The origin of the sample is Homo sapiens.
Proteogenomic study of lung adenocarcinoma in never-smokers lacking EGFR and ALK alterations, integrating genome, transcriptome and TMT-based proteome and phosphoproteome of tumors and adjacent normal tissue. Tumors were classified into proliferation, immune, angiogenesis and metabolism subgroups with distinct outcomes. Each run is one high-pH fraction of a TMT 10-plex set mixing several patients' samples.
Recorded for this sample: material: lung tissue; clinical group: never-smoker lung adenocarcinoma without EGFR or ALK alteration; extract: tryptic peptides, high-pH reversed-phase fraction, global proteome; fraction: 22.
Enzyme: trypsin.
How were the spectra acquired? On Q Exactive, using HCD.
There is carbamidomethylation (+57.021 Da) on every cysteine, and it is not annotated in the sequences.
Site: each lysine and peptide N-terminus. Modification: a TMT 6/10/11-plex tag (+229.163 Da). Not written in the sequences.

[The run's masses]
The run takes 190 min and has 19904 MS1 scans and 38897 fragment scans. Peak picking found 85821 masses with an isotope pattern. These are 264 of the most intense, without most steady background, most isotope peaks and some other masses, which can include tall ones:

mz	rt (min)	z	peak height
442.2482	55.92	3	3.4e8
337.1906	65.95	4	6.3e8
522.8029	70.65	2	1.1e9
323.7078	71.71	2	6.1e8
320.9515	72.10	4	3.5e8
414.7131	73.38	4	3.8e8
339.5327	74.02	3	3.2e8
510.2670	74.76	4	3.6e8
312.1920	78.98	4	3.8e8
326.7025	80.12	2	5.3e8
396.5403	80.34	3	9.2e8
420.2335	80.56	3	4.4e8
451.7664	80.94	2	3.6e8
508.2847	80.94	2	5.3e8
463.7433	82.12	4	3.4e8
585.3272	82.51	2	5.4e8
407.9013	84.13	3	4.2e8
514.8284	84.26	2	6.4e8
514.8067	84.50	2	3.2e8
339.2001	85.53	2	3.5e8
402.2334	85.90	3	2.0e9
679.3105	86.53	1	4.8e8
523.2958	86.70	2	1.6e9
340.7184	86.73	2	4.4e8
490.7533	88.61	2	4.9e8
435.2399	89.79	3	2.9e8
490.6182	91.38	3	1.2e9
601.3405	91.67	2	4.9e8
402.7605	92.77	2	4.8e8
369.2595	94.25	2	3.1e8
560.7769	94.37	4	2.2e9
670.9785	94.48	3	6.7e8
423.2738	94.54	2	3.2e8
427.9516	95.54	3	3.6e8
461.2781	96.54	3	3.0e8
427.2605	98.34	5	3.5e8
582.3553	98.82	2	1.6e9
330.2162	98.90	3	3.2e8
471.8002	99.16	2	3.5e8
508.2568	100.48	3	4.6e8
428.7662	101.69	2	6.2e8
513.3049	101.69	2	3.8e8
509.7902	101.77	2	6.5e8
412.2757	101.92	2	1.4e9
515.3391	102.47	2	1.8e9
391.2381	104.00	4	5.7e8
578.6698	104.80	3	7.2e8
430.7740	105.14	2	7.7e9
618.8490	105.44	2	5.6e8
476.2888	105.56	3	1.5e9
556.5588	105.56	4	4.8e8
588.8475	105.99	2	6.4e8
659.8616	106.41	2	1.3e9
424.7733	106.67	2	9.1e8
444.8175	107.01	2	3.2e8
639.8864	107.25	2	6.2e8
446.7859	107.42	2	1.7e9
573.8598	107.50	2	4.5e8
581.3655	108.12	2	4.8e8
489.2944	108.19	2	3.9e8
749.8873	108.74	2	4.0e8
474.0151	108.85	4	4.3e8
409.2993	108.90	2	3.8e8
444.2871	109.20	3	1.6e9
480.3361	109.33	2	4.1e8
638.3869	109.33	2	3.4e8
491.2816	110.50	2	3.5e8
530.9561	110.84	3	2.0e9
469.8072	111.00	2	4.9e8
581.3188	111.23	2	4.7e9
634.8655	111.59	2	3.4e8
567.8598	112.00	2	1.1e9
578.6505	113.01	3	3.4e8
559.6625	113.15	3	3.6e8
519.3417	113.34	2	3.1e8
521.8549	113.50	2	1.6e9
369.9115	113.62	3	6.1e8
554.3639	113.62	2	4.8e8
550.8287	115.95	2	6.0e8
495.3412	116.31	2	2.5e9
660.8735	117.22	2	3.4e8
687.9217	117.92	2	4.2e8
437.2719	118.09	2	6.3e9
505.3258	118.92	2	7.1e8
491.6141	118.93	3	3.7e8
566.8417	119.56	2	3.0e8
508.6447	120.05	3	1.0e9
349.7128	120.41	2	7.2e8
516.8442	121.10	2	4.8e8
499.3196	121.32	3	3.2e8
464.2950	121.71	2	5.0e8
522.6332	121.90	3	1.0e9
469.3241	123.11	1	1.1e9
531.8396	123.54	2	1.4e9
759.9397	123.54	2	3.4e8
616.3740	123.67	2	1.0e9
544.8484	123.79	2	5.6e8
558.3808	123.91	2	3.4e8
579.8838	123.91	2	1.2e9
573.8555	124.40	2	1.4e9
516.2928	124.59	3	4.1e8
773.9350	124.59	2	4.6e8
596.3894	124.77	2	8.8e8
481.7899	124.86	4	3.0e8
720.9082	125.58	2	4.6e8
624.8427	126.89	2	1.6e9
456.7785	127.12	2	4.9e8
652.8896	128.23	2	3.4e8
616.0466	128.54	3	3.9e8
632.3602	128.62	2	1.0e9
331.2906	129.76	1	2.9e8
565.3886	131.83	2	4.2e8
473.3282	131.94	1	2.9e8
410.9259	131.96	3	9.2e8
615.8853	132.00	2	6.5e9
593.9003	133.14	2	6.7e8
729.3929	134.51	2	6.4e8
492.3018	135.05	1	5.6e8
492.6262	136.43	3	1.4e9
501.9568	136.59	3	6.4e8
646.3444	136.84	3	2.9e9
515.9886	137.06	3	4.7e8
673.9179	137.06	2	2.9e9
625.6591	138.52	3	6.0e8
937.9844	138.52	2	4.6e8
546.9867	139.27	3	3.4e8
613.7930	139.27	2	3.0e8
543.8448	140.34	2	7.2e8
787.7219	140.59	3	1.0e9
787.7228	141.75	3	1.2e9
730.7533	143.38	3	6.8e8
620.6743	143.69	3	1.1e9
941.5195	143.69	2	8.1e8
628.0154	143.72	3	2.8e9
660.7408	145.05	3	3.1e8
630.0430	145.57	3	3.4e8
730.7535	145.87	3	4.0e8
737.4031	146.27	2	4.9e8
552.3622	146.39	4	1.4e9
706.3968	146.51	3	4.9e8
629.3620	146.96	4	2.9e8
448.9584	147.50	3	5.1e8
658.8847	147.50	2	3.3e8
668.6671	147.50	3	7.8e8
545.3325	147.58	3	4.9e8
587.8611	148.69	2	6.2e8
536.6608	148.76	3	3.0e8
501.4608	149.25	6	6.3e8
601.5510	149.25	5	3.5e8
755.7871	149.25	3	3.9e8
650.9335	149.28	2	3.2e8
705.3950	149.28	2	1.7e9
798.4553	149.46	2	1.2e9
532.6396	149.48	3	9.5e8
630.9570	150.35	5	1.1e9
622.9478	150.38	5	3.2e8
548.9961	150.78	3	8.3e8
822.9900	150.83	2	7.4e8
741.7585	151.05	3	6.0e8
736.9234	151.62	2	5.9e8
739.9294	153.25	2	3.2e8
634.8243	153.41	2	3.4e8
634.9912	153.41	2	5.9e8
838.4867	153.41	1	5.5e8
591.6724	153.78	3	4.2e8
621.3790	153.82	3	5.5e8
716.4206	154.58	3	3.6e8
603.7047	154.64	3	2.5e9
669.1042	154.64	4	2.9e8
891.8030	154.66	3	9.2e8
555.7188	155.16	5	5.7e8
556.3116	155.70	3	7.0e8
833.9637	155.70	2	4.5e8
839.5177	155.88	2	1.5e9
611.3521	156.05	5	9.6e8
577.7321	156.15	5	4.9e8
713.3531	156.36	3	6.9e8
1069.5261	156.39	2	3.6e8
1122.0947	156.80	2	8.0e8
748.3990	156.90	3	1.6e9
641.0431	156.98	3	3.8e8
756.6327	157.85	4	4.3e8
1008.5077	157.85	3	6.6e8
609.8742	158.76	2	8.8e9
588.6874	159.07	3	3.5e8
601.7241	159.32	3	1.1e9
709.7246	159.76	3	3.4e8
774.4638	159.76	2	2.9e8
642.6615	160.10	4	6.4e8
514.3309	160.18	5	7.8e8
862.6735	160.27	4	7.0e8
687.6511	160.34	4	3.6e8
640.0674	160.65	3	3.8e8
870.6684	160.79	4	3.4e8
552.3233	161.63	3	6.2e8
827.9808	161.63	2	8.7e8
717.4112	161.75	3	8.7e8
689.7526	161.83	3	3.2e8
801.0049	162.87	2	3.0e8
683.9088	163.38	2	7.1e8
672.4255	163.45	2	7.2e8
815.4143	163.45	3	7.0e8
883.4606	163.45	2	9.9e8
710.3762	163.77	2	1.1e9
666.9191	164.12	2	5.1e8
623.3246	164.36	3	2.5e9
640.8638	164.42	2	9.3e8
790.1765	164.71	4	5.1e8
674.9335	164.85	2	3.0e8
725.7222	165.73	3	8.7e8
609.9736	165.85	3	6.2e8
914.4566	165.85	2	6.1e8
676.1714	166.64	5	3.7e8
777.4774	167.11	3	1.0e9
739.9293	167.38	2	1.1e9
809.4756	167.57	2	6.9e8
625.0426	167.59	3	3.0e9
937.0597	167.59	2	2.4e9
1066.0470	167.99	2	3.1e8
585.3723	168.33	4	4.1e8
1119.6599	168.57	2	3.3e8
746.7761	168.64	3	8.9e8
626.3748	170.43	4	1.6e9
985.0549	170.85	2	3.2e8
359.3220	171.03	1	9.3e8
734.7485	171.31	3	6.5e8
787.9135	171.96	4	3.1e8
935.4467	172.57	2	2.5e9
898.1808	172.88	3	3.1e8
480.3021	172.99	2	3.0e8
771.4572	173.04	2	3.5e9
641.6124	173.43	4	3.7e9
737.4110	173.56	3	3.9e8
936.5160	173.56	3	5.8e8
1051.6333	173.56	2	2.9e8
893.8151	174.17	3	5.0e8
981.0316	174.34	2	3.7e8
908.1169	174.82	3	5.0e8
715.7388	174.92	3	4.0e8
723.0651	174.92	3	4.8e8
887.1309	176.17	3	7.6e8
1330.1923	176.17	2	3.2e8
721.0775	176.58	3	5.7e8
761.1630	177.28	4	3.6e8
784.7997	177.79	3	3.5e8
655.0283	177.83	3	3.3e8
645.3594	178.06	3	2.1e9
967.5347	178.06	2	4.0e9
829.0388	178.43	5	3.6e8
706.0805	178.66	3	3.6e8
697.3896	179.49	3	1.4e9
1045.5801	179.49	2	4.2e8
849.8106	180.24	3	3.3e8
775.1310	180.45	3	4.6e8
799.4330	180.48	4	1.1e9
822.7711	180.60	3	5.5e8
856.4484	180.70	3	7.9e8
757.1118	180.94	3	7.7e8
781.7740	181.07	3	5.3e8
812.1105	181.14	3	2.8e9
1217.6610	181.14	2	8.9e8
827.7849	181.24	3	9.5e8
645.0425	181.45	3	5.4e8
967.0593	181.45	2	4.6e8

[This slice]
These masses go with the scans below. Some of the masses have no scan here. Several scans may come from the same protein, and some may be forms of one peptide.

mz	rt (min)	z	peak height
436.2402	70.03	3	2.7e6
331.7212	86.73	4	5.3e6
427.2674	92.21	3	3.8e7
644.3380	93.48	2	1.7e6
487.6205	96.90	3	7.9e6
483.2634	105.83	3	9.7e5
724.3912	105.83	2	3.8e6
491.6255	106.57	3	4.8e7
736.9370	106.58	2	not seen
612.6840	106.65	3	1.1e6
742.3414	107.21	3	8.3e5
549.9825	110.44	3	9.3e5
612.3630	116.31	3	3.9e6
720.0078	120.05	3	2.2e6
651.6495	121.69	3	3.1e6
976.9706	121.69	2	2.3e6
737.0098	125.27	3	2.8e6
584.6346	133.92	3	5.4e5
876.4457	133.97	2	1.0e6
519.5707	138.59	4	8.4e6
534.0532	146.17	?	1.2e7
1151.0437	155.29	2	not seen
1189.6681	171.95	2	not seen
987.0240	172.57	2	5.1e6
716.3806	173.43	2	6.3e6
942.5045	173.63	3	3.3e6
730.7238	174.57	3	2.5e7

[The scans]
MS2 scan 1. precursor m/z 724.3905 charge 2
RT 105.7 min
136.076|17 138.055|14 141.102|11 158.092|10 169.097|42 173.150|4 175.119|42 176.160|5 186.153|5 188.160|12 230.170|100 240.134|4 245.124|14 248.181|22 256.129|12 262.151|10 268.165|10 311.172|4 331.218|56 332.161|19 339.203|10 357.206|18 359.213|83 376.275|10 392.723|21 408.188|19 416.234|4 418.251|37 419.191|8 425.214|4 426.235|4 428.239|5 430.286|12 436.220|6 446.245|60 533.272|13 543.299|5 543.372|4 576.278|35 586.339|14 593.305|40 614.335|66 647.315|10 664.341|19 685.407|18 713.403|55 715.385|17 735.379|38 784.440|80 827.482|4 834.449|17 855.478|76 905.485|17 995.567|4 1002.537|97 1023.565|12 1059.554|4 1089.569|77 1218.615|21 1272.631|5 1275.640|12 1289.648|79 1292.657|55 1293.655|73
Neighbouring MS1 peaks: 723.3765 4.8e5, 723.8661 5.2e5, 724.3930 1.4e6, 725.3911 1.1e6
Marked peaks: 136.076 [imm. Y]; 141.102 [internal-PA-CO]; 158.092 [y1-NH3]; 169.097 [internal-PA]; 175.119 [y1]; 230.170 [cleaved tag]; 240.134 [internal-AAP]; 245.124 [y2-NH3]; 256.129 [internal-SPA]; 262.151 [y2]; 268.165 [internal-PAV]; 311.172 [internal-AAPA]; 331.218 [a1]; 332.161 [internal-PAY]; 339.203 [internal-PAVA]; 359.213 [b1]; 408.188 [y3-NH3]; 418.251 [a2]; 419.191 [internal-PAYS]; 425.214 [y3]; 428.239 [b2-H2O]; 446.245 [b2]; 543.299 [b3]; 576.278 [y5-NH3]; 586.339 [a4]; 593.305 [y5]; 614.335 [b4]; 647.315 [y6-NH3]; 664.341 [y6]; 685.407 [a5]; 713.403 [b5]; 715.385 [precursor-H2O++]; 735.379 [y7]; 784.440 [b6]; 827.482 [a7]; 834.449 [y8]; 855.478 [b7]; 905.485 [y9]; 995.567 [a9]; 1002.537 [y10]; 1023.565 [b9]; 1089.569 [y11]
Likeliest peptide: ESPAVAAPAYSR (prob. 0.99)
Source protein: Heat shock protein beta-1 (HSPB1, P04792)

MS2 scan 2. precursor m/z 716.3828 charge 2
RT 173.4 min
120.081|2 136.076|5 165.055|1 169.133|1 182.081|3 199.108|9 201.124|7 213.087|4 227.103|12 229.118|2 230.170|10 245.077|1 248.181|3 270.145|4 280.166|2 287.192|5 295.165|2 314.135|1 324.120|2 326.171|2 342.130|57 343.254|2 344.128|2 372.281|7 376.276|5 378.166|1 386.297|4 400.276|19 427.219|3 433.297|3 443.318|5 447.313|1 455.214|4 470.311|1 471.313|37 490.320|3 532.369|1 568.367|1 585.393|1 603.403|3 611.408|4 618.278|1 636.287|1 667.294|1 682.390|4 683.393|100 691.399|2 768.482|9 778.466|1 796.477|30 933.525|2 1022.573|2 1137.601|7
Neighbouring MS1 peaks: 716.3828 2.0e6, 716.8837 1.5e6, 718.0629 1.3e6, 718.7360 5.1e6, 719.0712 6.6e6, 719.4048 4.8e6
Marked peaks: 136.076 [imm. Y]; 182.081 [y1]; 199.108 [internal-PE-CO]; 201.124 [internal-DL-CO]; 213.087 [internal-PD]; 227.103 [internal-PE]; 229.118 [internal-DL]; 230.170 [cleaved tag]; 245.077 [internal-ED]; 287.192 [b1]; 295.165 [y2]; 324.120 [internal-PED-H2O]; 326.171 [internal-PDL]; 342.130 [internal-PED]; 372.281 [a2]; 400.276 [b2]; 443.318 [a3]; 455.214 [internal-DLPE]; 471.313 [b3]; 568.367 [b4]; 618.278 [y5-H2O]; 636.287 [y5]; 667.294 [internal-PDLPED]; 683.393 [b5]; 768.482 [a6]; 778.466 [b6-H2O]; 796.477 [b6]; 1022.573 [b8]; 1137.601 [b9]
Likeliest peptide: GLAPDLPEDLY (prob. 0.99)
Source protein: Small ribosomal subunit protein uS15 (RPS13, P62277)

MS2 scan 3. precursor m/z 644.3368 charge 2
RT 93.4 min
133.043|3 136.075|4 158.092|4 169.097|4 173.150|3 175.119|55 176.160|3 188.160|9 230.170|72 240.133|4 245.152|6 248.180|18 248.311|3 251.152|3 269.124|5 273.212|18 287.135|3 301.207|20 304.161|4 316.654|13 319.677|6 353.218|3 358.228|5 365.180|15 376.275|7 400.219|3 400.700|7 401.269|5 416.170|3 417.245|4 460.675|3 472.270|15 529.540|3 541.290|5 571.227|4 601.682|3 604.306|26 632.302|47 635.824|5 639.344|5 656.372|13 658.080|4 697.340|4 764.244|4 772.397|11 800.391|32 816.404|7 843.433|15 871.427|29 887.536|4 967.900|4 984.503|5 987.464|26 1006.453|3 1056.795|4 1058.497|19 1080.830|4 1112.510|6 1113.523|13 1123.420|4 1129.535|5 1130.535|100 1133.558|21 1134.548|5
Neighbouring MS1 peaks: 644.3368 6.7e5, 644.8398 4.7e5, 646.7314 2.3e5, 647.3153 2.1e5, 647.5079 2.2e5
Marked peaks: 133.043 [imm. C(cam)]; 158.092 [y1-NH3]; 175.119 [y1]; 230.170 [cleaved tag]; 240.133 [internal-PAA]; 273.212 [a1]; 287.135 [y2-NH3]; 301.207 [b1]; 304.161 [y2]; 353.218 [internal-PAAL]; 358.228 [b2]; 400.219 [y3-NH3]; 417.245 [y3]; 472.270 [b3]; 604.306 [a4]; 632.302 [b4]; 635.824 [precursor-NH3++]; 639.344 [y6-NH3]; 656.372 [y6]; 772.397 [a6]; 800.391 [b6]; 816.404 [y7]; 843.433 [a7]; 871.427 [b7]; 984.503 [b8]; 987.464 [y9]
Likeliest peptide: AGNCPAALER (prob. 0.99)
Source protein: Mucin-6 (MUC6, Q6W4X9)

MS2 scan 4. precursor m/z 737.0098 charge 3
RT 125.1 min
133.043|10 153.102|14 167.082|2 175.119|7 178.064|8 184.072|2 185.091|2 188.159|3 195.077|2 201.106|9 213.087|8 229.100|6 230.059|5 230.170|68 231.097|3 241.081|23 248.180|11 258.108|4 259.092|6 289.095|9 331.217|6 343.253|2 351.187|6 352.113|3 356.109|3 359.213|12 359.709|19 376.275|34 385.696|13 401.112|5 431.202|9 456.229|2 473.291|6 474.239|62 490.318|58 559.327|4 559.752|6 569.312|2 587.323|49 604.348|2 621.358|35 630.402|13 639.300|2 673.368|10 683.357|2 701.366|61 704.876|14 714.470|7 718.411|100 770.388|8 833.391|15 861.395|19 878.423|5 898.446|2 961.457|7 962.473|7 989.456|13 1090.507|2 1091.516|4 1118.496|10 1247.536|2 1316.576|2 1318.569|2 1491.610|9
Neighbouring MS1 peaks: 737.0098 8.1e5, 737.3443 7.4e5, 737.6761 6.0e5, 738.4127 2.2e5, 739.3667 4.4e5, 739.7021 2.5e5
Marked peaks: 133.043 [imm. C(cam)]; 185.091 [internal-DP-CO]; 201.106 [internal-PM-CO]; 213.087 [internal-DP]; 229.100 [internal-PM]; 230.170 [cleaved tag]; 231.097 [internal-EE-CO]; 241.081 [internal-EE-H2O]; 258.108 [internal-QE]; 259.092 [internal-EE]; 289.095 [internal-CQ]; 331.217 [a1]; 359.213 [b1]; 359.709 [y4++]; 376.275 [y1]; 456.229 [b2-H2O]; 473.291 [y2-NH3]; 474.239 [b2]; 490.318 [y2]; 559.327 [a3]; 569.312 [b3-H2O]; 587.323 [b3]; 621.358 [y3]; 673.368 [a4]; 683.357 [b4-H2O]; 701.366 [b4]; 718.411 [y4]; 861.395 [b5]; 961.457 [a6]; 962.473 [y6]; 989.456 [b6]; 1090.507 [a7]; 1091.516 [y7]; 1118.496 [b7]; 1247.536 [b8]; 1491.610 [b10]
Likeliest peptide: EDLNCQEEEDPMNK (prob. 0.99)
Source protein: Eukaryotic translation initiation factor 3 subunit G (EIF3G, O75821)

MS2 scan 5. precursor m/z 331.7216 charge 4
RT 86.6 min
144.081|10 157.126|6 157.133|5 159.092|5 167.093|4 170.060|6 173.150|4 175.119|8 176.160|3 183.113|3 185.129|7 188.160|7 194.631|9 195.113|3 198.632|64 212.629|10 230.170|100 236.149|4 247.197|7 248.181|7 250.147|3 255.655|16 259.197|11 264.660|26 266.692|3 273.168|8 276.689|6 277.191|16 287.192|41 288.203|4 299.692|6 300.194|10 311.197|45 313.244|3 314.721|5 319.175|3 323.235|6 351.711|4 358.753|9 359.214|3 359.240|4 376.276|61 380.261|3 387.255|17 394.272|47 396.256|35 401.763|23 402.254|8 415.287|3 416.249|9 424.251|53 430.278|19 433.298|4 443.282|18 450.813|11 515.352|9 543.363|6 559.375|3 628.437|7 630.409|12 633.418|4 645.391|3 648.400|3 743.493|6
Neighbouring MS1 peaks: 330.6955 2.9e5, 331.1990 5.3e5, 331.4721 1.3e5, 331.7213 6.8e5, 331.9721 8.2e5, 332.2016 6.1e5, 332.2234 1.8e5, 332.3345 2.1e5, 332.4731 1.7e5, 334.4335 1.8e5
Marked peaks: 212.629 [b2++]; 230.170 [cleaved tag]; 259.197 [a1]; 266.692 [y2++]; 287.192 [b1]; 314.721 [y3-NH3++]; 323.235 [y3++]; 358.753 [y4++]; 376.276 [y1]; 394.272 [y5++]; 396.256 [a2]; 424.251 [b2]; 450.813 [y6++]; 515.352 [y2-NH3]; 628.437 [y3-NH3]
Likeliest peptide: GHIAALRK (prob. 0.99)
Source protein: UDP-glucose 4-epimerase (GALE, Q14376)

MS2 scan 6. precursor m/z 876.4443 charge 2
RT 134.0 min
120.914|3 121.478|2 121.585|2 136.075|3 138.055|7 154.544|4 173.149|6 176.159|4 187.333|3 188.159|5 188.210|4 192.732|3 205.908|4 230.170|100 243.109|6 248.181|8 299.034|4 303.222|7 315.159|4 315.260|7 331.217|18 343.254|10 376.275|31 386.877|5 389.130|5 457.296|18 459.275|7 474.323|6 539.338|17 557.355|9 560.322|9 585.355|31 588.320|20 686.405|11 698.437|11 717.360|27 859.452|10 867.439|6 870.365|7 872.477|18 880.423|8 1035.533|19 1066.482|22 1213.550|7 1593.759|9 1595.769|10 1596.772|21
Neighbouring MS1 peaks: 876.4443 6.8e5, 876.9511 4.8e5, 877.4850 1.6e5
Marked peaks: 136.075 [imm. Y]; 230.170 [cleaved tag]; 303.222 [a1]; 331.217 [b1]; 376.275 [y1]; 459.275 [b2]; 539.338 [y2]; 560.322 [a3]; 588.320 [b3]; 686.405 [y3]; 717.360 [b4]; 867.439 [precursor-H2O++]; 872.477 [y5]; 880.423 [b5]; 1035.533 [y6]; 1066.482 [b7]; 1213.550 [b8]
Likeliest peptide: TQEEYGEFYK (prob. 0.99)
Source protein: Heat shock protein HSP 90-beta (HSP90AB1, P08238) (or a close relative)

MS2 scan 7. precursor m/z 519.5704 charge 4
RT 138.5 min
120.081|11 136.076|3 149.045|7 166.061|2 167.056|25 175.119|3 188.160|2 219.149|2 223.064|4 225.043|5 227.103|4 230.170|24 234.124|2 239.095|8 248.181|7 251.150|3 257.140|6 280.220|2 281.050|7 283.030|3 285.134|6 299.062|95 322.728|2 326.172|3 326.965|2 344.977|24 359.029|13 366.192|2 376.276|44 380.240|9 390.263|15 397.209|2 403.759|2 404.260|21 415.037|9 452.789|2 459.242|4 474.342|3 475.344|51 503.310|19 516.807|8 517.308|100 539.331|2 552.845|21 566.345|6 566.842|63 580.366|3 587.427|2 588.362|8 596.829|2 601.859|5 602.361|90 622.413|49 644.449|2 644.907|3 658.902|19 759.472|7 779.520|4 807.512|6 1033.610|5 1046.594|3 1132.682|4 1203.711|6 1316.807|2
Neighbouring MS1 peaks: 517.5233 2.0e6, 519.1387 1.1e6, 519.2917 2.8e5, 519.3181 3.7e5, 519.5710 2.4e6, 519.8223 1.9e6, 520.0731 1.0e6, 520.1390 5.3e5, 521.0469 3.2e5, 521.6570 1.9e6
Marked peaks: 120.081 [imm. F]; 136.076 [imm. Y]; 227.103 [internal-PE]; 230.170 [cleaved tag]; 251.150 [internal-LH]; 257.140 [internal-HF-CO]; 285.134 [internal-HF]; 322.728 [b2++]; 326.172 [internal-PEV]; 376.276 [y1]; 380.240 [y4++]; 397.209 [internal-PEVA]; 404.260 [b3++]; 452.789 [b4++]; 475.344 [y2]; 517.308 [b5++]; 566.842 [b6++]; 587.427 [b1]; 602.361 [b7++]; 622.413 [y3]; 644.449 [b2]; 658.902 [b8++]; 759.472 [y4]; 779.520 [a3]; 807.512 [b3]; 1033.610 [b5]; 1132.682 [b6]; 1203.711 [b7]; 1316.807 [b8]
Likeliest peptide: KGYPEVALHFVK (prob. 0.99)
Source protein: Coatomer subunit alpha (COPA, P53621)

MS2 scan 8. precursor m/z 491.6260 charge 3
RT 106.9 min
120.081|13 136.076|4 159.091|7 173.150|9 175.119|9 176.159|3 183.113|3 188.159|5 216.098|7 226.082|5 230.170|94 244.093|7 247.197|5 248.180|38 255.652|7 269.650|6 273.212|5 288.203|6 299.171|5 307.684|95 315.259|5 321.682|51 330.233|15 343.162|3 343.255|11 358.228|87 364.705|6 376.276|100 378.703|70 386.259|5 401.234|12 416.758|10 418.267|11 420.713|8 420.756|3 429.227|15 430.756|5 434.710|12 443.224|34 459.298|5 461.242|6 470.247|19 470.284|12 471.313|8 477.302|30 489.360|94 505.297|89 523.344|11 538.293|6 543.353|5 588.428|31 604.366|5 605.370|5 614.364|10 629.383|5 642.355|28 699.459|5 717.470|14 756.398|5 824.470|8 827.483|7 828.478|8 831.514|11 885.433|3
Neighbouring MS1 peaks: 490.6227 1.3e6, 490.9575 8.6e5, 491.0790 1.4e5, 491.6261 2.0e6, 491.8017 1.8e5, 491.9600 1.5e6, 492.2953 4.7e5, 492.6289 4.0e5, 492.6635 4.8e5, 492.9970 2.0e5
Marked peaks: 120.081 [imm. F]; 216.098 [internal-NE-CO]; 226.082 [internal-NE-H2O]; 230.170 [cleaved tag]; 244.093 [internal-NE]; 321.682 [b3++]; 330.233 [a1]; 343.162 [internal-NEV]; 358.228 [b1]; 376.276 [y1]; 378.703 [b4++]; 434.710 [b5-NH3++]; 443.224 [b5++]; 477.302 [a2]; 489.360 [y2]; 505.297 [b2]; 588.428 [y3]; 614.364 [a3]; 642.355 [b3]; 699.459 [y4-H2O]; 717.470 [y4]; 756.398 [b4]; 831.514 [y5]; 885.433 [b5]
Likeliest peptide: QFHNEVLK (prob. 0.99)
Source protein: Golgi-associated plant pathogenesis-related protein 1 (GLIPR2, Q9H4G4)

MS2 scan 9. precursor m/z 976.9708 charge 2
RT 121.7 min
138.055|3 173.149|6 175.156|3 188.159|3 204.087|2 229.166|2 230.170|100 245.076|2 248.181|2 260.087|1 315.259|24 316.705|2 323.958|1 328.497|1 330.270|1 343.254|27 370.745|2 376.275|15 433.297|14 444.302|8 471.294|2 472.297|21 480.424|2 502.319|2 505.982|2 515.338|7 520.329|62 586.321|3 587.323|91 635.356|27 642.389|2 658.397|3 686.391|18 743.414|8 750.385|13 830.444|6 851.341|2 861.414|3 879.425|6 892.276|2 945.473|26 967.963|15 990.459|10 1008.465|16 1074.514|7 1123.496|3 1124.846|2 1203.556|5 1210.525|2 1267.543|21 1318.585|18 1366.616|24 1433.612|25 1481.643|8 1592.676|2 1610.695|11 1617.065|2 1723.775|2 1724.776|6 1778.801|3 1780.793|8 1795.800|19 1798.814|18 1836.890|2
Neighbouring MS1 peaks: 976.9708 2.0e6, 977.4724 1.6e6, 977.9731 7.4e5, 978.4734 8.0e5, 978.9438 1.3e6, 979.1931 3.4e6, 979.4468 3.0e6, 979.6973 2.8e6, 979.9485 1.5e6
Marked peaks: 230.170 [cleaved tag]; 245.076 [internal-ED]; 260.087 [internal-GSD]; 315.259 [a1]; 343.254 [b1]; 376.275 [y1]; 433.297 [y2]; 444.302 [a2]; 472.297 [b2]; 502.319 [y3-H2O]; 520.329 [y3]; 587.323 [b3]; 635.356 [y4]; 658.397 [a4]; 686.391 [b4]; 743.414 [b5]; 750.385 [y5]; 830.444 [b6]; 861.414 [y6-H2O]; 879.425 [y6]; 945.473 [b7]; 967.963 [precursor-H2O++]; 990.459 [y7-H2O]; 1008.465 [y7]; 1074.514 [b8]; 1123.496 [y8]; 1203.556 [b9]; 1210.525 [y9]; 1267.543 [y10]; 1318.585 [b10]; 1366.616 [y11]; 1433.612 [b11]; 1481.643 [y12]; 1592.676 [y13-H2O]; 1610.695 [y13]
Likeliest peptide: IEDVGSDEEDDSGK (prob. 0.99)
Source protein: Heat shock protein HSP 90-beta (HSP90AB1, P08238) (or a close relative)

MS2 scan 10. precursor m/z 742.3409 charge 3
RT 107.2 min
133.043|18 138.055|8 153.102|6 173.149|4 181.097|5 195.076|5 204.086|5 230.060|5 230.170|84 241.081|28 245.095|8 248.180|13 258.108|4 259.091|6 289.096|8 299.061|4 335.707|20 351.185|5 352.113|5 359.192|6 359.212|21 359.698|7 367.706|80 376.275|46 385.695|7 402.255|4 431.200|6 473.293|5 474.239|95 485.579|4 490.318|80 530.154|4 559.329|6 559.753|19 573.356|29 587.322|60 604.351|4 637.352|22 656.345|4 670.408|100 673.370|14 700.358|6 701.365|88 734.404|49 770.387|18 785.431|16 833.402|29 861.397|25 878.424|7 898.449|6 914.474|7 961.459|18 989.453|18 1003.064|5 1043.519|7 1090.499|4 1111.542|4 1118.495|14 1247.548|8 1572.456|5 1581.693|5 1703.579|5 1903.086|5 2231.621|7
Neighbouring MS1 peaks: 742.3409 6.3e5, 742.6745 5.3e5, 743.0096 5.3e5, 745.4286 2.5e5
Relative to scan 4, this peptide measures about 15.99 Da heavier. The peaks in common include that scan's b3, b4, b5, b6, b7, b8, y1 and y2. Moved by the same mass, divided by the ion's charge: scan 4's y3 to 637.352, y4 to 734.404, y4++ to 367.706.
Marked peaks: 133.043 [imm. C(cam)]; 230.170 [cleaved tag]; 241.081 [internal-EE-H2O]; 245.095 [internal-PM[Oxidation]]; 258.108 [internal-QE]; 259.091 [internal-EE]; 289.096 [internal-CQ]; 335.707 [y4-CH4SO++]; 359.192 [y4-NH3++]; 359.212 [b1]; 367.706 [y4++]; 376.275 [y1]; 473.293 [y2-NH3]; 474.239 [b2]; 490.318 [y2]; 559.329 [a3]; 573.356 [y3-CH4SO]; 587.322 [b3]; 637.352 [y3]; 670.408 [y4-CH4SO]; 673.370 [a4]; 701.365 [b4]; 734.404 [y4]; 785.431 [y5-CH4SO]; 833.402 [a5]; 861.397 [b5]; 914.474 [y6-CH4SO]; 961.459 [a6]; 989.453 [b6]; 1043.519 [y7-CH4SO]; 1090.499 [y7-NH3]; 1118.495 [b7]; 1247.548 [b8]
Likeliest peptide: EDLNCQEEEDPM[Oxidation]NK (prob. 0.99)
Source protein: Eukaryotic translation initiation factor 3 subunit G (EIF3G, O75821)

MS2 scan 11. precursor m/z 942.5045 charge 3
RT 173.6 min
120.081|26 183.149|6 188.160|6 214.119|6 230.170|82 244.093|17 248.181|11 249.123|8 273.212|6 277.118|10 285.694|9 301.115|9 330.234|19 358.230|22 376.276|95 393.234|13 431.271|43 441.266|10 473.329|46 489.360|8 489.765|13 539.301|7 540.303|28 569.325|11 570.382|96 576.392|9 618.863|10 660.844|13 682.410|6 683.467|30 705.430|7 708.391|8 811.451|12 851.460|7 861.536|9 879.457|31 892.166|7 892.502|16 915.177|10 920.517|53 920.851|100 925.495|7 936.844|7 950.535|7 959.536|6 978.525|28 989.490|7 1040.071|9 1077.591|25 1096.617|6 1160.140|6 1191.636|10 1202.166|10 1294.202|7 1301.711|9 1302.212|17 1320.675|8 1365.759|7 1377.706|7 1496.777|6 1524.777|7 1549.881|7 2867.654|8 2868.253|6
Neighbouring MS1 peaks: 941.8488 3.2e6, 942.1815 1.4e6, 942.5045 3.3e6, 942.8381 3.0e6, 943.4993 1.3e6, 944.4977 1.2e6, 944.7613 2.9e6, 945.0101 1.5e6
Marked peaks: 120.081 [imm. F]; 214.119 [internal-NV]; 230.170 [cleaved tag]; 244.093 [internal-NE]; 249.123 [internal-FE-CO]; 277.118 [internal-FE]; 285.694 [y3++]; 301.115 [internal-NEG]; 376.276 [y1]; 393.234 [b1]; 473.329 [y2]; 540.303 [b2]; 569.325 [y8-NH3++]; 570.382 [y3]; 683.467 [y4]; 708.391 [b4]; 851.460 [a6]; 879.457 [b6]; 950.535 [a7]; 978.525 [b7]; 1077.591 [b8]; 1191.636 [b9]; 1320.675 [b10]; 1377.706 [b11]; 1496.777 [a12]; 1524.777 [b12]
Likeliest peptide: YFPAGNVVNEGFFEENVLPPK (prob. 0.99)
Source protein: Golgi-associated plant pathogenesis-related protein 1 (GLIPR2, Q9H4G4)

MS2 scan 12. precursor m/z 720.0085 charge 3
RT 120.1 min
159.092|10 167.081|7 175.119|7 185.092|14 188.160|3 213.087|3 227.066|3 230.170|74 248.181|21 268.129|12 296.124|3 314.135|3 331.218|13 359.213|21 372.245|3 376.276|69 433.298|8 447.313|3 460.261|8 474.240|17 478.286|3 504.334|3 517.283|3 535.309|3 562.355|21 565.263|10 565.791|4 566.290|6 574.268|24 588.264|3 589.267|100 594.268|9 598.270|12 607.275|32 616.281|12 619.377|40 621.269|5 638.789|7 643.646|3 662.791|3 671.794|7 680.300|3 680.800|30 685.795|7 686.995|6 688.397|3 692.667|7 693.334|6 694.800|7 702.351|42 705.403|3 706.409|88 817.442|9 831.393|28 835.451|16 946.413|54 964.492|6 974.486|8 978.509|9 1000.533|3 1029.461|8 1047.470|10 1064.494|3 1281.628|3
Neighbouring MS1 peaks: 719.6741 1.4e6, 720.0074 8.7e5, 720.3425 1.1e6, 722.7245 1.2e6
Marked peaks: 159.092 [imm. W]; 230.170 [cleaved tag]; 331.218 [a1]; 359.213 [b1]; 376.276 [y1]; 474.240 [b2]; 562.355 [y2]; 589.267 [b3]; 619.377 [y3]; 688.397 [y4-H2O]; 702.351 [b4]; 706.409 [y4]; 817.442 [y5-H2O]; 831.393 [b5]; 835.451 [y5]; 946.413 [b6]; 964.492 [y6]; 1029.461 [b7-H2O]; 1047.470 [b7]
Likeliest peptide: EDDIEDTM[Oxidation]EESGWK (prob. 0.90)
Source protein: Transmembrane 9 superfamily member 4 (TM9SF4, Q92544)

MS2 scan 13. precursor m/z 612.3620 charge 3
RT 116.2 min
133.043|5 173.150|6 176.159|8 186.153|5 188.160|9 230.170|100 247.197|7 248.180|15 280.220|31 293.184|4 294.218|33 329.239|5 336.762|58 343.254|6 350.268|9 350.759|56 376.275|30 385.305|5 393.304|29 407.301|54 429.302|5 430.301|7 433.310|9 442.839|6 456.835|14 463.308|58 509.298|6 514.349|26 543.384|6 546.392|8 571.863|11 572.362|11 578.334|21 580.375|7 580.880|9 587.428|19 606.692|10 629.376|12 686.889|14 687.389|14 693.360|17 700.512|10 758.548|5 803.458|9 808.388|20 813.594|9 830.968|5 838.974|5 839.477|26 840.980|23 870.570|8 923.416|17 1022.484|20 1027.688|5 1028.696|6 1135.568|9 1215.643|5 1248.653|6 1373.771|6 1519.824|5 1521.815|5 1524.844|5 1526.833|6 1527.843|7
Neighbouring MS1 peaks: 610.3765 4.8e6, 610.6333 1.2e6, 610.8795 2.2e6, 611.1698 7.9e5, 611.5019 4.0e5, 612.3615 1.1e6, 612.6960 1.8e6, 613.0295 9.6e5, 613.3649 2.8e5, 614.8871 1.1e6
Marked peaks: 230.170 [cleaved tag]; 294.218 [b1++]; 350.759 [b2++]; 376.275 [y1]; 407.301 [b3++]; 456.835 [b4++]; 463.308 [y2]; 514.349 [b5++]; 571.863 [b6++]; 572.362 [b6++ 13C]; 578.334 [y3]; 587.428 [b1]; 606.692 [precursor-NH3+++]; 629.376 [b7++]; 686.889 [b8++]; 687.389 [b8++ 13C]; 693.360 [y4]; 700.512 [b2]; 808.388 [y5]; 813.594 [b3]; 923.416 [y6]; 1022.484 [y7]; 1027.688 [b5]; 1028.696 [b5 13C]; 1135.568 [y8]; 1248.653 [y9]
Likeliest peptide: KIIVDDDDSK (prob. 0.99)
Source protein: Maspardin (SPG21, Q9NZD8)

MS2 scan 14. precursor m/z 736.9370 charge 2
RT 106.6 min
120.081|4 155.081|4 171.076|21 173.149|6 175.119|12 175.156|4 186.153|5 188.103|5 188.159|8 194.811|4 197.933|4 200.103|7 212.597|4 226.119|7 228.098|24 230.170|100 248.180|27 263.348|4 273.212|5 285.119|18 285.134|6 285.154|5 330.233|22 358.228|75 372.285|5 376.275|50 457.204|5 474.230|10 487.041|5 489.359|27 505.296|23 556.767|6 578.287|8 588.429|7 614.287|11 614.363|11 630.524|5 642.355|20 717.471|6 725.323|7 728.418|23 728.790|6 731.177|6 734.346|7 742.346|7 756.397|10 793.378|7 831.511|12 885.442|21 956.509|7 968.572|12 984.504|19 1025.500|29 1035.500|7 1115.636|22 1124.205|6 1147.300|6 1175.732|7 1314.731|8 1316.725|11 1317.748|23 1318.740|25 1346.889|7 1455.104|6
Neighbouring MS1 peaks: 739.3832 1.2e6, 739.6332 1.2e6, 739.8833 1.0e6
The same neutral mass as scan 8, in a different charge state and at about the same time. Shared peaks include that scan's b3, b4, b5, y1, y2, y3, y4 and y5.
Marked peaks: 120.081 [imm. F]; 230.170 [cleaved tag]; 285.134 [internal-FH]; 330.233 [a1]; 358.228 [b1]; 376.275 [y1]; 489.359 [y2]; 505.296 [b2]; 588.429 [y3]; 614.363 [a3]; 642.355 [b3]; 717.471 [y4]; 728.418 [precursor-NH3++]; 756.397 [b4]; 831.511 [y5]; 885.442 [b5]; 956.509 [a6]; 968.572 [y6]; 984.504 [b6]; 1115.636 [y7]
Likeliest peptide: QFHNEVLK (prob. 0.99)
Source protein: Golgi-associated plant pathogenesis-related protein 1 (GLIPR2, Q9H4G4)

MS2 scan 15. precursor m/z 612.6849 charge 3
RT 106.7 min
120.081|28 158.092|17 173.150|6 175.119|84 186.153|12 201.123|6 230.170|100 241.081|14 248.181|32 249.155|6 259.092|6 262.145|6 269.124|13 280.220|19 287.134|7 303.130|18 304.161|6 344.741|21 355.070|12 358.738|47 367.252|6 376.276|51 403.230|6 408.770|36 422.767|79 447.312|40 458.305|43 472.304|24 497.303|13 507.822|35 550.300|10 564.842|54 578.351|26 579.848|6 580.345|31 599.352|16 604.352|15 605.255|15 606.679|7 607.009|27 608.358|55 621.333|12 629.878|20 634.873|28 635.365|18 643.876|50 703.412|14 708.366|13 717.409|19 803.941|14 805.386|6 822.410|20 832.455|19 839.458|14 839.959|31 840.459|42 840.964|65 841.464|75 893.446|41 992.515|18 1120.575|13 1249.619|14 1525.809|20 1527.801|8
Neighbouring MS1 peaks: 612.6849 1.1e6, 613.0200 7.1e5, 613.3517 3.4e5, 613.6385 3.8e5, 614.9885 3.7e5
Marked peaks: 120.081 [imm. F]; 158.092 [y1-NH3]; 175.119 [y1]; 230.170 [cleaved tag]; 287.134 [y2-NH3]; 304.161 [y2]; 358.738 [b2++]; 403.230 [y3]; 422.767 [b3++]; 472.304 [b4++]; 507.822 [b5++]; 550.300 [y4]; 564.842 [b6++]; 599.352 [b7-H2O++]; 606.679 [precursor-H2O+++]; 607.009 [precursor-NH3+++]; 608.358 [b7++]; 621.333 [y5]; 634.873 [b8-H2O++]; 635.365 [b8-NH3++]; 643.876 [b8++]; 708.366 [y6]; 717.409 [b9++]; 805.386 [y7-NH3]; 822.410 [y7]; 893.446 [y8]; 992.515 [y9]; 1120.575 [y10]; 1249.619 [y11]
Likeliest peptide: KEQVANSAFVER (prob. 0.99)
Source protein: Heat shock protein HSP 90-beta (HSP90AB1, P08238) (or a close relative)

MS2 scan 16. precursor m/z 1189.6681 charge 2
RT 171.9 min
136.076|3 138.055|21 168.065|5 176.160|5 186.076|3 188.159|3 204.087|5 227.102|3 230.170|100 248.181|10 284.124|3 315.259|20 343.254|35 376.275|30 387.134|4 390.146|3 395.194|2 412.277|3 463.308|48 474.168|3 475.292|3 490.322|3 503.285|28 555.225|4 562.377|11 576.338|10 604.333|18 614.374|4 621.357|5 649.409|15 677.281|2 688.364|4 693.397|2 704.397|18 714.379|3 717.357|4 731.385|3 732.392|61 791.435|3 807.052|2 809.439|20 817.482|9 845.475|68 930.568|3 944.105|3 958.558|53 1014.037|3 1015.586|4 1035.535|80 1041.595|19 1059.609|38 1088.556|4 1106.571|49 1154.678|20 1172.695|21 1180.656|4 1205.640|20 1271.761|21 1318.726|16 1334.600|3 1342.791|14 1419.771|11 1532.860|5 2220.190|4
Marked peaks: 227.102 [internal-PE]; 230.170 [cleaved tag]; 315.259 [a1]; 343.254 [b1]; 376.275 [y1]; 387.134 [internal-PEC]; 390.146 [internal-CTQ]; 463.308 [y2]; 474.168 [internal-PECS]; 475.292 [a2]; 503.285 [b2]; 562.377 [y3]; 576.338 [a3]; 604.333 [b3]; 649.409 [y4]; 704.397 [a4]; 714.379 [b4-H2O]; 732.392 [b4]; 791.435 [y5-H2O]; 809.439 [y5]; 817.482 [a5]; 845.475 [b5]; 930.568 [a6]; 958.558 [b6]; 1035.535 [y7]; 1041.595 [b7-H2O]; 1059.609 [b7]; 1088.556 [y8-H2O]; 1106.571 [y8]; 1154.678 [b8-H2O]; 1172.695 [b8]; 1180.656 [precursor-NH3++]; 1205.640 [y9]; 1271.761 [b9]; 1318.726 [y10]; 1342.791 [b10]; 1419.771 [y11]; 1532.860 [y12]
Likeliest peptide: ICTQLLTLVAPECSVSK picked at isotope +1 (prob. 0.99)
Source protein: Mucin-6 (MUC6, Q6W4X9)

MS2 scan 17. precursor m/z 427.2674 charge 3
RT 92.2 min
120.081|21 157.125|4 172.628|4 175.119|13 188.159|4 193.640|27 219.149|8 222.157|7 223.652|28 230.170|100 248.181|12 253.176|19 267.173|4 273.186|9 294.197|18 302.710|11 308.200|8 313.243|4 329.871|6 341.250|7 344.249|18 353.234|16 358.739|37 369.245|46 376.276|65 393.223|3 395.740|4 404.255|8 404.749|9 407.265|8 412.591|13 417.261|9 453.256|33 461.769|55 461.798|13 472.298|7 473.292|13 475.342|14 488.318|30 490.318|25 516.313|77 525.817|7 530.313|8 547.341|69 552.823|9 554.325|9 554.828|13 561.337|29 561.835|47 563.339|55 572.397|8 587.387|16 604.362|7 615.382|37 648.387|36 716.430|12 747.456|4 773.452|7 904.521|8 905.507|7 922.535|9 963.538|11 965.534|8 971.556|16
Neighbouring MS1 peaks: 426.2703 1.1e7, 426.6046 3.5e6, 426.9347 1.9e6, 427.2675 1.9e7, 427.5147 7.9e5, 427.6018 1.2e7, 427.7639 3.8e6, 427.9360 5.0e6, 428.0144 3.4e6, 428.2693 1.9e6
Marked peaks: 120.081 [imm. F]; 193.640 [b1++]; 230.170 [cleaved tag]; 267.173 [b2++]; 376.276 [y1]; 395.740 [b5++]; 473.292 [y2-NH3]; 490.318 [y2]; 516.313 [b2-NH3]; 530.313 [y3-NH3]; 547.341 [y3]; 615.382 [b3-NH3]; 648.387 [y4]; 716.430 [b4-NH3]; 747.456 [y5]; 773.452 [b5-NH3]; 904.521 [b6]
Likeliest peptide: RFVTGNK (prob. 0.99)
Source protein: Small ribosomal subunit protein uS15 (RPS13, P62277)

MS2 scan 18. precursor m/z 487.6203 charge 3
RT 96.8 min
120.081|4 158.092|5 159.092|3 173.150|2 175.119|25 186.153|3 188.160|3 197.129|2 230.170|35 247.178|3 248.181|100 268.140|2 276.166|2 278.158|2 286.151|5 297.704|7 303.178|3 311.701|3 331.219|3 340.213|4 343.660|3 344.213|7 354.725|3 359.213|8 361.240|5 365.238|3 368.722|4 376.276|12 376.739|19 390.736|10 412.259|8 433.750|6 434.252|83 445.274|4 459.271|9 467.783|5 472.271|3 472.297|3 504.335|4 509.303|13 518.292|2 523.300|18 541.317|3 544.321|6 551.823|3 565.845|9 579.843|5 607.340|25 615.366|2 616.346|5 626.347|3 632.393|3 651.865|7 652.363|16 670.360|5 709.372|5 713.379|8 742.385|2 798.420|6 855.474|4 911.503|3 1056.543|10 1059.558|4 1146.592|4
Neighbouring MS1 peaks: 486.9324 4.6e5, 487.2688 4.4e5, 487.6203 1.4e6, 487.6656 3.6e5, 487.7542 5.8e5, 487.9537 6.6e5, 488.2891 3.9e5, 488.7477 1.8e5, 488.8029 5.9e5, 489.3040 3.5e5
Marked peaks: 158.092 [y1-NH3]; 175.119 [y1]; 230.170 [cleaved tag]; 286.151 [y2-NH3]; 303.178 [y2]; 331.219 [a1]; 359.213 [b1]; 523.300 [b5++]; 551.823 [y7++]; 579.843 [b6++]; 616.346 [y5]
Likeliest peptide: EKEEAIQR (prob. 0.75)
Source protein: Formin-like protein 2 (FMNL2, Q96PY5), if the peptide is right

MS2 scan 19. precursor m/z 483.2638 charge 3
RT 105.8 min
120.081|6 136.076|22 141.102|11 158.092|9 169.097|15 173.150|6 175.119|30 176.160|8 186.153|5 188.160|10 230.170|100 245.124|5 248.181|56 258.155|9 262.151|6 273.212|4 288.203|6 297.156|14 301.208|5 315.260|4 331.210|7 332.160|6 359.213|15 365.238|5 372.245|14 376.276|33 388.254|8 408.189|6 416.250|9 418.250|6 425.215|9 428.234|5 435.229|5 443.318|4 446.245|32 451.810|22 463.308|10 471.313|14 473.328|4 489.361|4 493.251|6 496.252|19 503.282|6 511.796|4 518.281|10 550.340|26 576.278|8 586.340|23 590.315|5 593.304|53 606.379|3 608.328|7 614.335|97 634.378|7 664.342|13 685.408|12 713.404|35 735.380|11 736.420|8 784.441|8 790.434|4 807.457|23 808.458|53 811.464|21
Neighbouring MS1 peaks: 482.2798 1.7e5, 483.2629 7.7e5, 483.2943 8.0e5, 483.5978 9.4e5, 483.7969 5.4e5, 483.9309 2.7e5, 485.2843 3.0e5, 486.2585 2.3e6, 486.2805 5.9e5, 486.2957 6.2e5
The same neutral mass as scan 1, in a different charge state and at about the same time. The peaks in common include scan 1's b5, b6, y1, y2, y3, y5, y6 and y7.
Marked peaks: 136.076 [imm. Y]; 141.102 [internal-PA-CO]; 158.092 [y1-NH3]; 169.097 [internal-PA]; 175.119 [y1]; 230.170 [cleaved tag]; 245.124 [y2-NH3]; 262.151 [y2]; 297.156 [y5++]; 332.160 [internal-PAY]; 359.213 [b1]; 408.189 [y3-NH3]; 418.250 [a2]; 425.215 [y3]; 428.234 [b2-H2O]; 446.245 [b2]; 496.252 [y4]; 576.278 [y5-NH3]; 586.340 [a4]; 593.304 [y5]; 614.335 [b4]; 664.342 [y6]; 685.408 [a5]; 713.404 [b5]; 735.380 [y7]; 784.441 [b6]
Likeliest peptide: ESPAVAAPAYSR (prob. 0.99)
Source protein: Heat shock protein beta-1 (HSPB1, P04792)

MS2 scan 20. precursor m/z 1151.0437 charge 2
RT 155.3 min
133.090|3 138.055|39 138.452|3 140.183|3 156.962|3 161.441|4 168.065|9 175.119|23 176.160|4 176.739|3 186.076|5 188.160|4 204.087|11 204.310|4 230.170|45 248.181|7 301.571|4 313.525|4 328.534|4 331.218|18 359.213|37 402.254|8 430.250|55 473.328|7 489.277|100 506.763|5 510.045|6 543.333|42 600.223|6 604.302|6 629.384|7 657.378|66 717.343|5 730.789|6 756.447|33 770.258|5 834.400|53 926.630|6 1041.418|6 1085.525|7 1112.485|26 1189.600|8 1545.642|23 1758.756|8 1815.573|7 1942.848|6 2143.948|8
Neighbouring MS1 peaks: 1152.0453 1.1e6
Marked peaks: 175.119 [y1]; 230.170 [cleaved tag]; 331.218 [a1]; 359.213 [b1]; 402.254 [a2]; 430.250 [b2]; 489.277 [y5]; 543.333 [b3]; 604.302 [y6]; 629.384 [a4]; 657.378 [b4]; 756.447 [b5]; 834.400 [y8]; 1112.485 [y10]; 1189.600 [b9]; 1545.642 [y14]; 1758.756 [y16]
Likeliest peptide: EALNVFGNDYDTEDGTGVR (prob. 0.99)
Source protein: UDP-glucose 4-epimerase (GALE, Q14376)

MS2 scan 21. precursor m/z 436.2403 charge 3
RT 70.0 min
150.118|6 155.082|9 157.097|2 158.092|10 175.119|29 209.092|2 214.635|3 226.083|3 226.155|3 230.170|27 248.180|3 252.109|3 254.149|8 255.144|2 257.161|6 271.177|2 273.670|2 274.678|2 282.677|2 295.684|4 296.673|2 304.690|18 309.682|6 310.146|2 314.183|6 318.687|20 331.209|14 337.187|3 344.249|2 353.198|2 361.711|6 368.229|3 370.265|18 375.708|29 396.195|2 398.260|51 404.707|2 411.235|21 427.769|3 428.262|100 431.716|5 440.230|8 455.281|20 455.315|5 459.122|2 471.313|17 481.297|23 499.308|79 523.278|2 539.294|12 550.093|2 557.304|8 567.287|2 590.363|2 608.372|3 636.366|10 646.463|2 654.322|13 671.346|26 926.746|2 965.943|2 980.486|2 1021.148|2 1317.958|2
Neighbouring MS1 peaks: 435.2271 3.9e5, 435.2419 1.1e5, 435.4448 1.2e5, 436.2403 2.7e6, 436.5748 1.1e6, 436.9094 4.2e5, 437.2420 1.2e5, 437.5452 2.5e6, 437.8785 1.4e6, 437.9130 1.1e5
Marked peaks: 155.082 [internal-PG]; 157.097 [internal-GV]; 158.092 [y1-NH3]; 175.119 [y1]; 214.635 [y4++]; 230.170 [cleaved tag]; 252.109 [internal-HN]; 254.149 [internal-PGV]; 257.161 [y2-NH3]; 309.682 [b4-H2O++]; 314.183 [y3-NH3]; 318.687 [b4++]; 331.209 [y3]; 370.265 [a2]; 375.708 [b5++]; 396.195 [y7-NH3++]; 398.260 [b2]; 404.707 [y7++]; 411.235 [y4-NH3]; 428.262 [y4]; 431.716 [b6-NH3++]; 440.230 [b6++]; 471.313 [a3]; 481.297 [b3-H2O]; 499.308 [b3]; 539.294 [y5-H2O]; 557.304 [y5]; 608.372 [a4]; 636.366 [b4]; 654.322 [y6-NH3]; 671.346 [y6]; 980.486 [y9]
Likeliest peptide: PATHNEPGVR (prob. 0.99)
Source protein: Septin-11 (SEPTIN11, Q9NVA2)

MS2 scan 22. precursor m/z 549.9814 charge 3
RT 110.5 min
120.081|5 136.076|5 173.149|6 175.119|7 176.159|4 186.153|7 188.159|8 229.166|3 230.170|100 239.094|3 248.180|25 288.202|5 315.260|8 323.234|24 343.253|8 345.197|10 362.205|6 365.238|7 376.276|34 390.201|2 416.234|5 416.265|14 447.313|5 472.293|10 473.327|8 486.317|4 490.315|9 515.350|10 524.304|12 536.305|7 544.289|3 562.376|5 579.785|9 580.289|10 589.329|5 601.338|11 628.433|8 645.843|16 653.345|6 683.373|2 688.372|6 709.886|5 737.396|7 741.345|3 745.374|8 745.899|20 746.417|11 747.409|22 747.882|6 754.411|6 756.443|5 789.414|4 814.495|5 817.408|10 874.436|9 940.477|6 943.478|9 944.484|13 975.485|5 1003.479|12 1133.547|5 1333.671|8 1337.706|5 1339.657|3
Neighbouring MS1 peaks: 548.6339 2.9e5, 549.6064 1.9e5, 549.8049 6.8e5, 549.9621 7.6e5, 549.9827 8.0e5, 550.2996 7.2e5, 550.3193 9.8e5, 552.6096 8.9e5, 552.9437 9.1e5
Marked peaks: 230.170 [cleaved tag]; 315.260 [a1]; 323.234 [y3++]; 343.253 [b1]; 376.276 [y1]; 416.265 [y5++]; 472.293 [b2]; 515.350 [y2-NH3]; 524.304 [y7++]; 601.338 [b3]; 628.433 [y3-NH3]; 653.345 [y9++]; 688.372 [b4]; 789.414 [a5]; 814.495 [y5-NH3]; 817.408 [b5]; 874.436 [b6]; 975.485 [a7]; 1003.479 [b7]
Likeliest peptide: LEESEGELRK (prob. 0.99)
Source protein: Cingulin-like protein 1 (CGNL1, Q0VF96)

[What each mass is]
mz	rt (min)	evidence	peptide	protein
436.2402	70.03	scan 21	PATHNEPGVR	SEPTIN11
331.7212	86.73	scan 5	GHIAALRK	GALE
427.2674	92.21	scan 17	RFVTGNK	RPS13
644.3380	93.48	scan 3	AGNCPAALER	MUC6
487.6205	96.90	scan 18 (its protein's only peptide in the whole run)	EKEEAIQR (uncertain)	FMNL2, if the peptide is right (rests on one peptide)
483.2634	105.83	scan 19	ESPAVAAPAYSR	HSPB1
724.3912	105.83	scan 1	ESPAVAAPAYSR	HSPB1
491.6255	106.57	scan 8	QFHNEVLK	GLIPR2
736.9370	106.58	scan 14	QFHNEVLK	GLIPR2
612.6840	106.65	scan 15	KEQVANSAFVER	HSP90AB1 (or a close relative)
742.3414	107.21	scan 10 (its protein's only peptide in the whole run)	EDLNCQEEEDPM[Oxidation]NK	EIF3G (rests on one peptide)
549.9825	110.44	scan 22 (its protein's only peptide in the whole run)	LEESEGELRK	CGNL1 (rests on one peptide)
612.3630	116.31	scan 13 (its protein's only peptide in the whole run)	KIIVDDDDSK	SPG21 (rests on one peptide)
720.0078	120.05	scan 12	EDDIEDTM[Oxidation]EESGWK	TM9SF4
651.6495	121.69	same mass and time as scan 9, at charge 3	IEDVGSDEEDDSGK	HSP90AB1 (or a close relative)
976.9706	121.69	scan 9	IEDVGSDEEDDSGK	HSP90AB1 (or a close relative)
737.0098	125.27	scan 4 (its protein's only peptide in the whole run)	EDLNCQEEEDPMNK	EIF3G (rests on one peptide)
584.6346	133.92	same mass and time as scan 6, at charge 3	TQEEYGEFYK	HSP90AB1 (or a close relative)
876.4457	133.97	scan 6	TQEEYGEFYK	HSP90AB1 (or a close relative)
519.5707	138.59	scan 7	KGYPEVALHFVK	COPA
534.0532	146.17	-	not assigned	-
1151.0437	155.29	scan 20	EALNVFGNDYDTEDGTGVR	GALE
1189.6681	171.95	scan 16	ICTQLLTLVAPECSVSK picked at isotope +1	MUC6
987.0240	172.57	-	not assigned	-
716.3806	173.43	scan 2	GLAPDLPEDLY	RPS13
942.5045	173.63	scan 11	YFPAGNVVNEGFFEENVLPPK	GLIPR2
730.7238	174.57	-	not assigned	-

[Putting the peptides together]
- Scans 2 and 17: 2 peptides of Small ribosomal subunit protein uS15 (RPS13, P62277). These scans cover residues 64-70 and 79-89 of its 151 residues.
- Scans 3 and 16: 2 peptides of Mucin-6 (MUC6, Q6W4X9). These scans cover residues 231-247 and 564-573 of its 2439 residues.
- Scans 5 and 20: 2 peptides of UDP-glucose 4-epimerase (GALE, Q14376). These scans cover residues 221-239 and 250-257 of its 348 residues.
- Scans 6, 9 and 15: 3 peptides of Heat shock protein HSP 90-beta (HSP90AB1, P08238). These scans cover residues 250-263, 297-306 and 491-502 of its 724 residues. Each could also come from a close relative.
- Scans 8, 11 and 14: 2 peptides of Golgi-associated plant pathogenesis-related protein 1 (GLIPR2, Q9H4G4). These scans cover residues 8-15 and 133-153 of its 154 residues.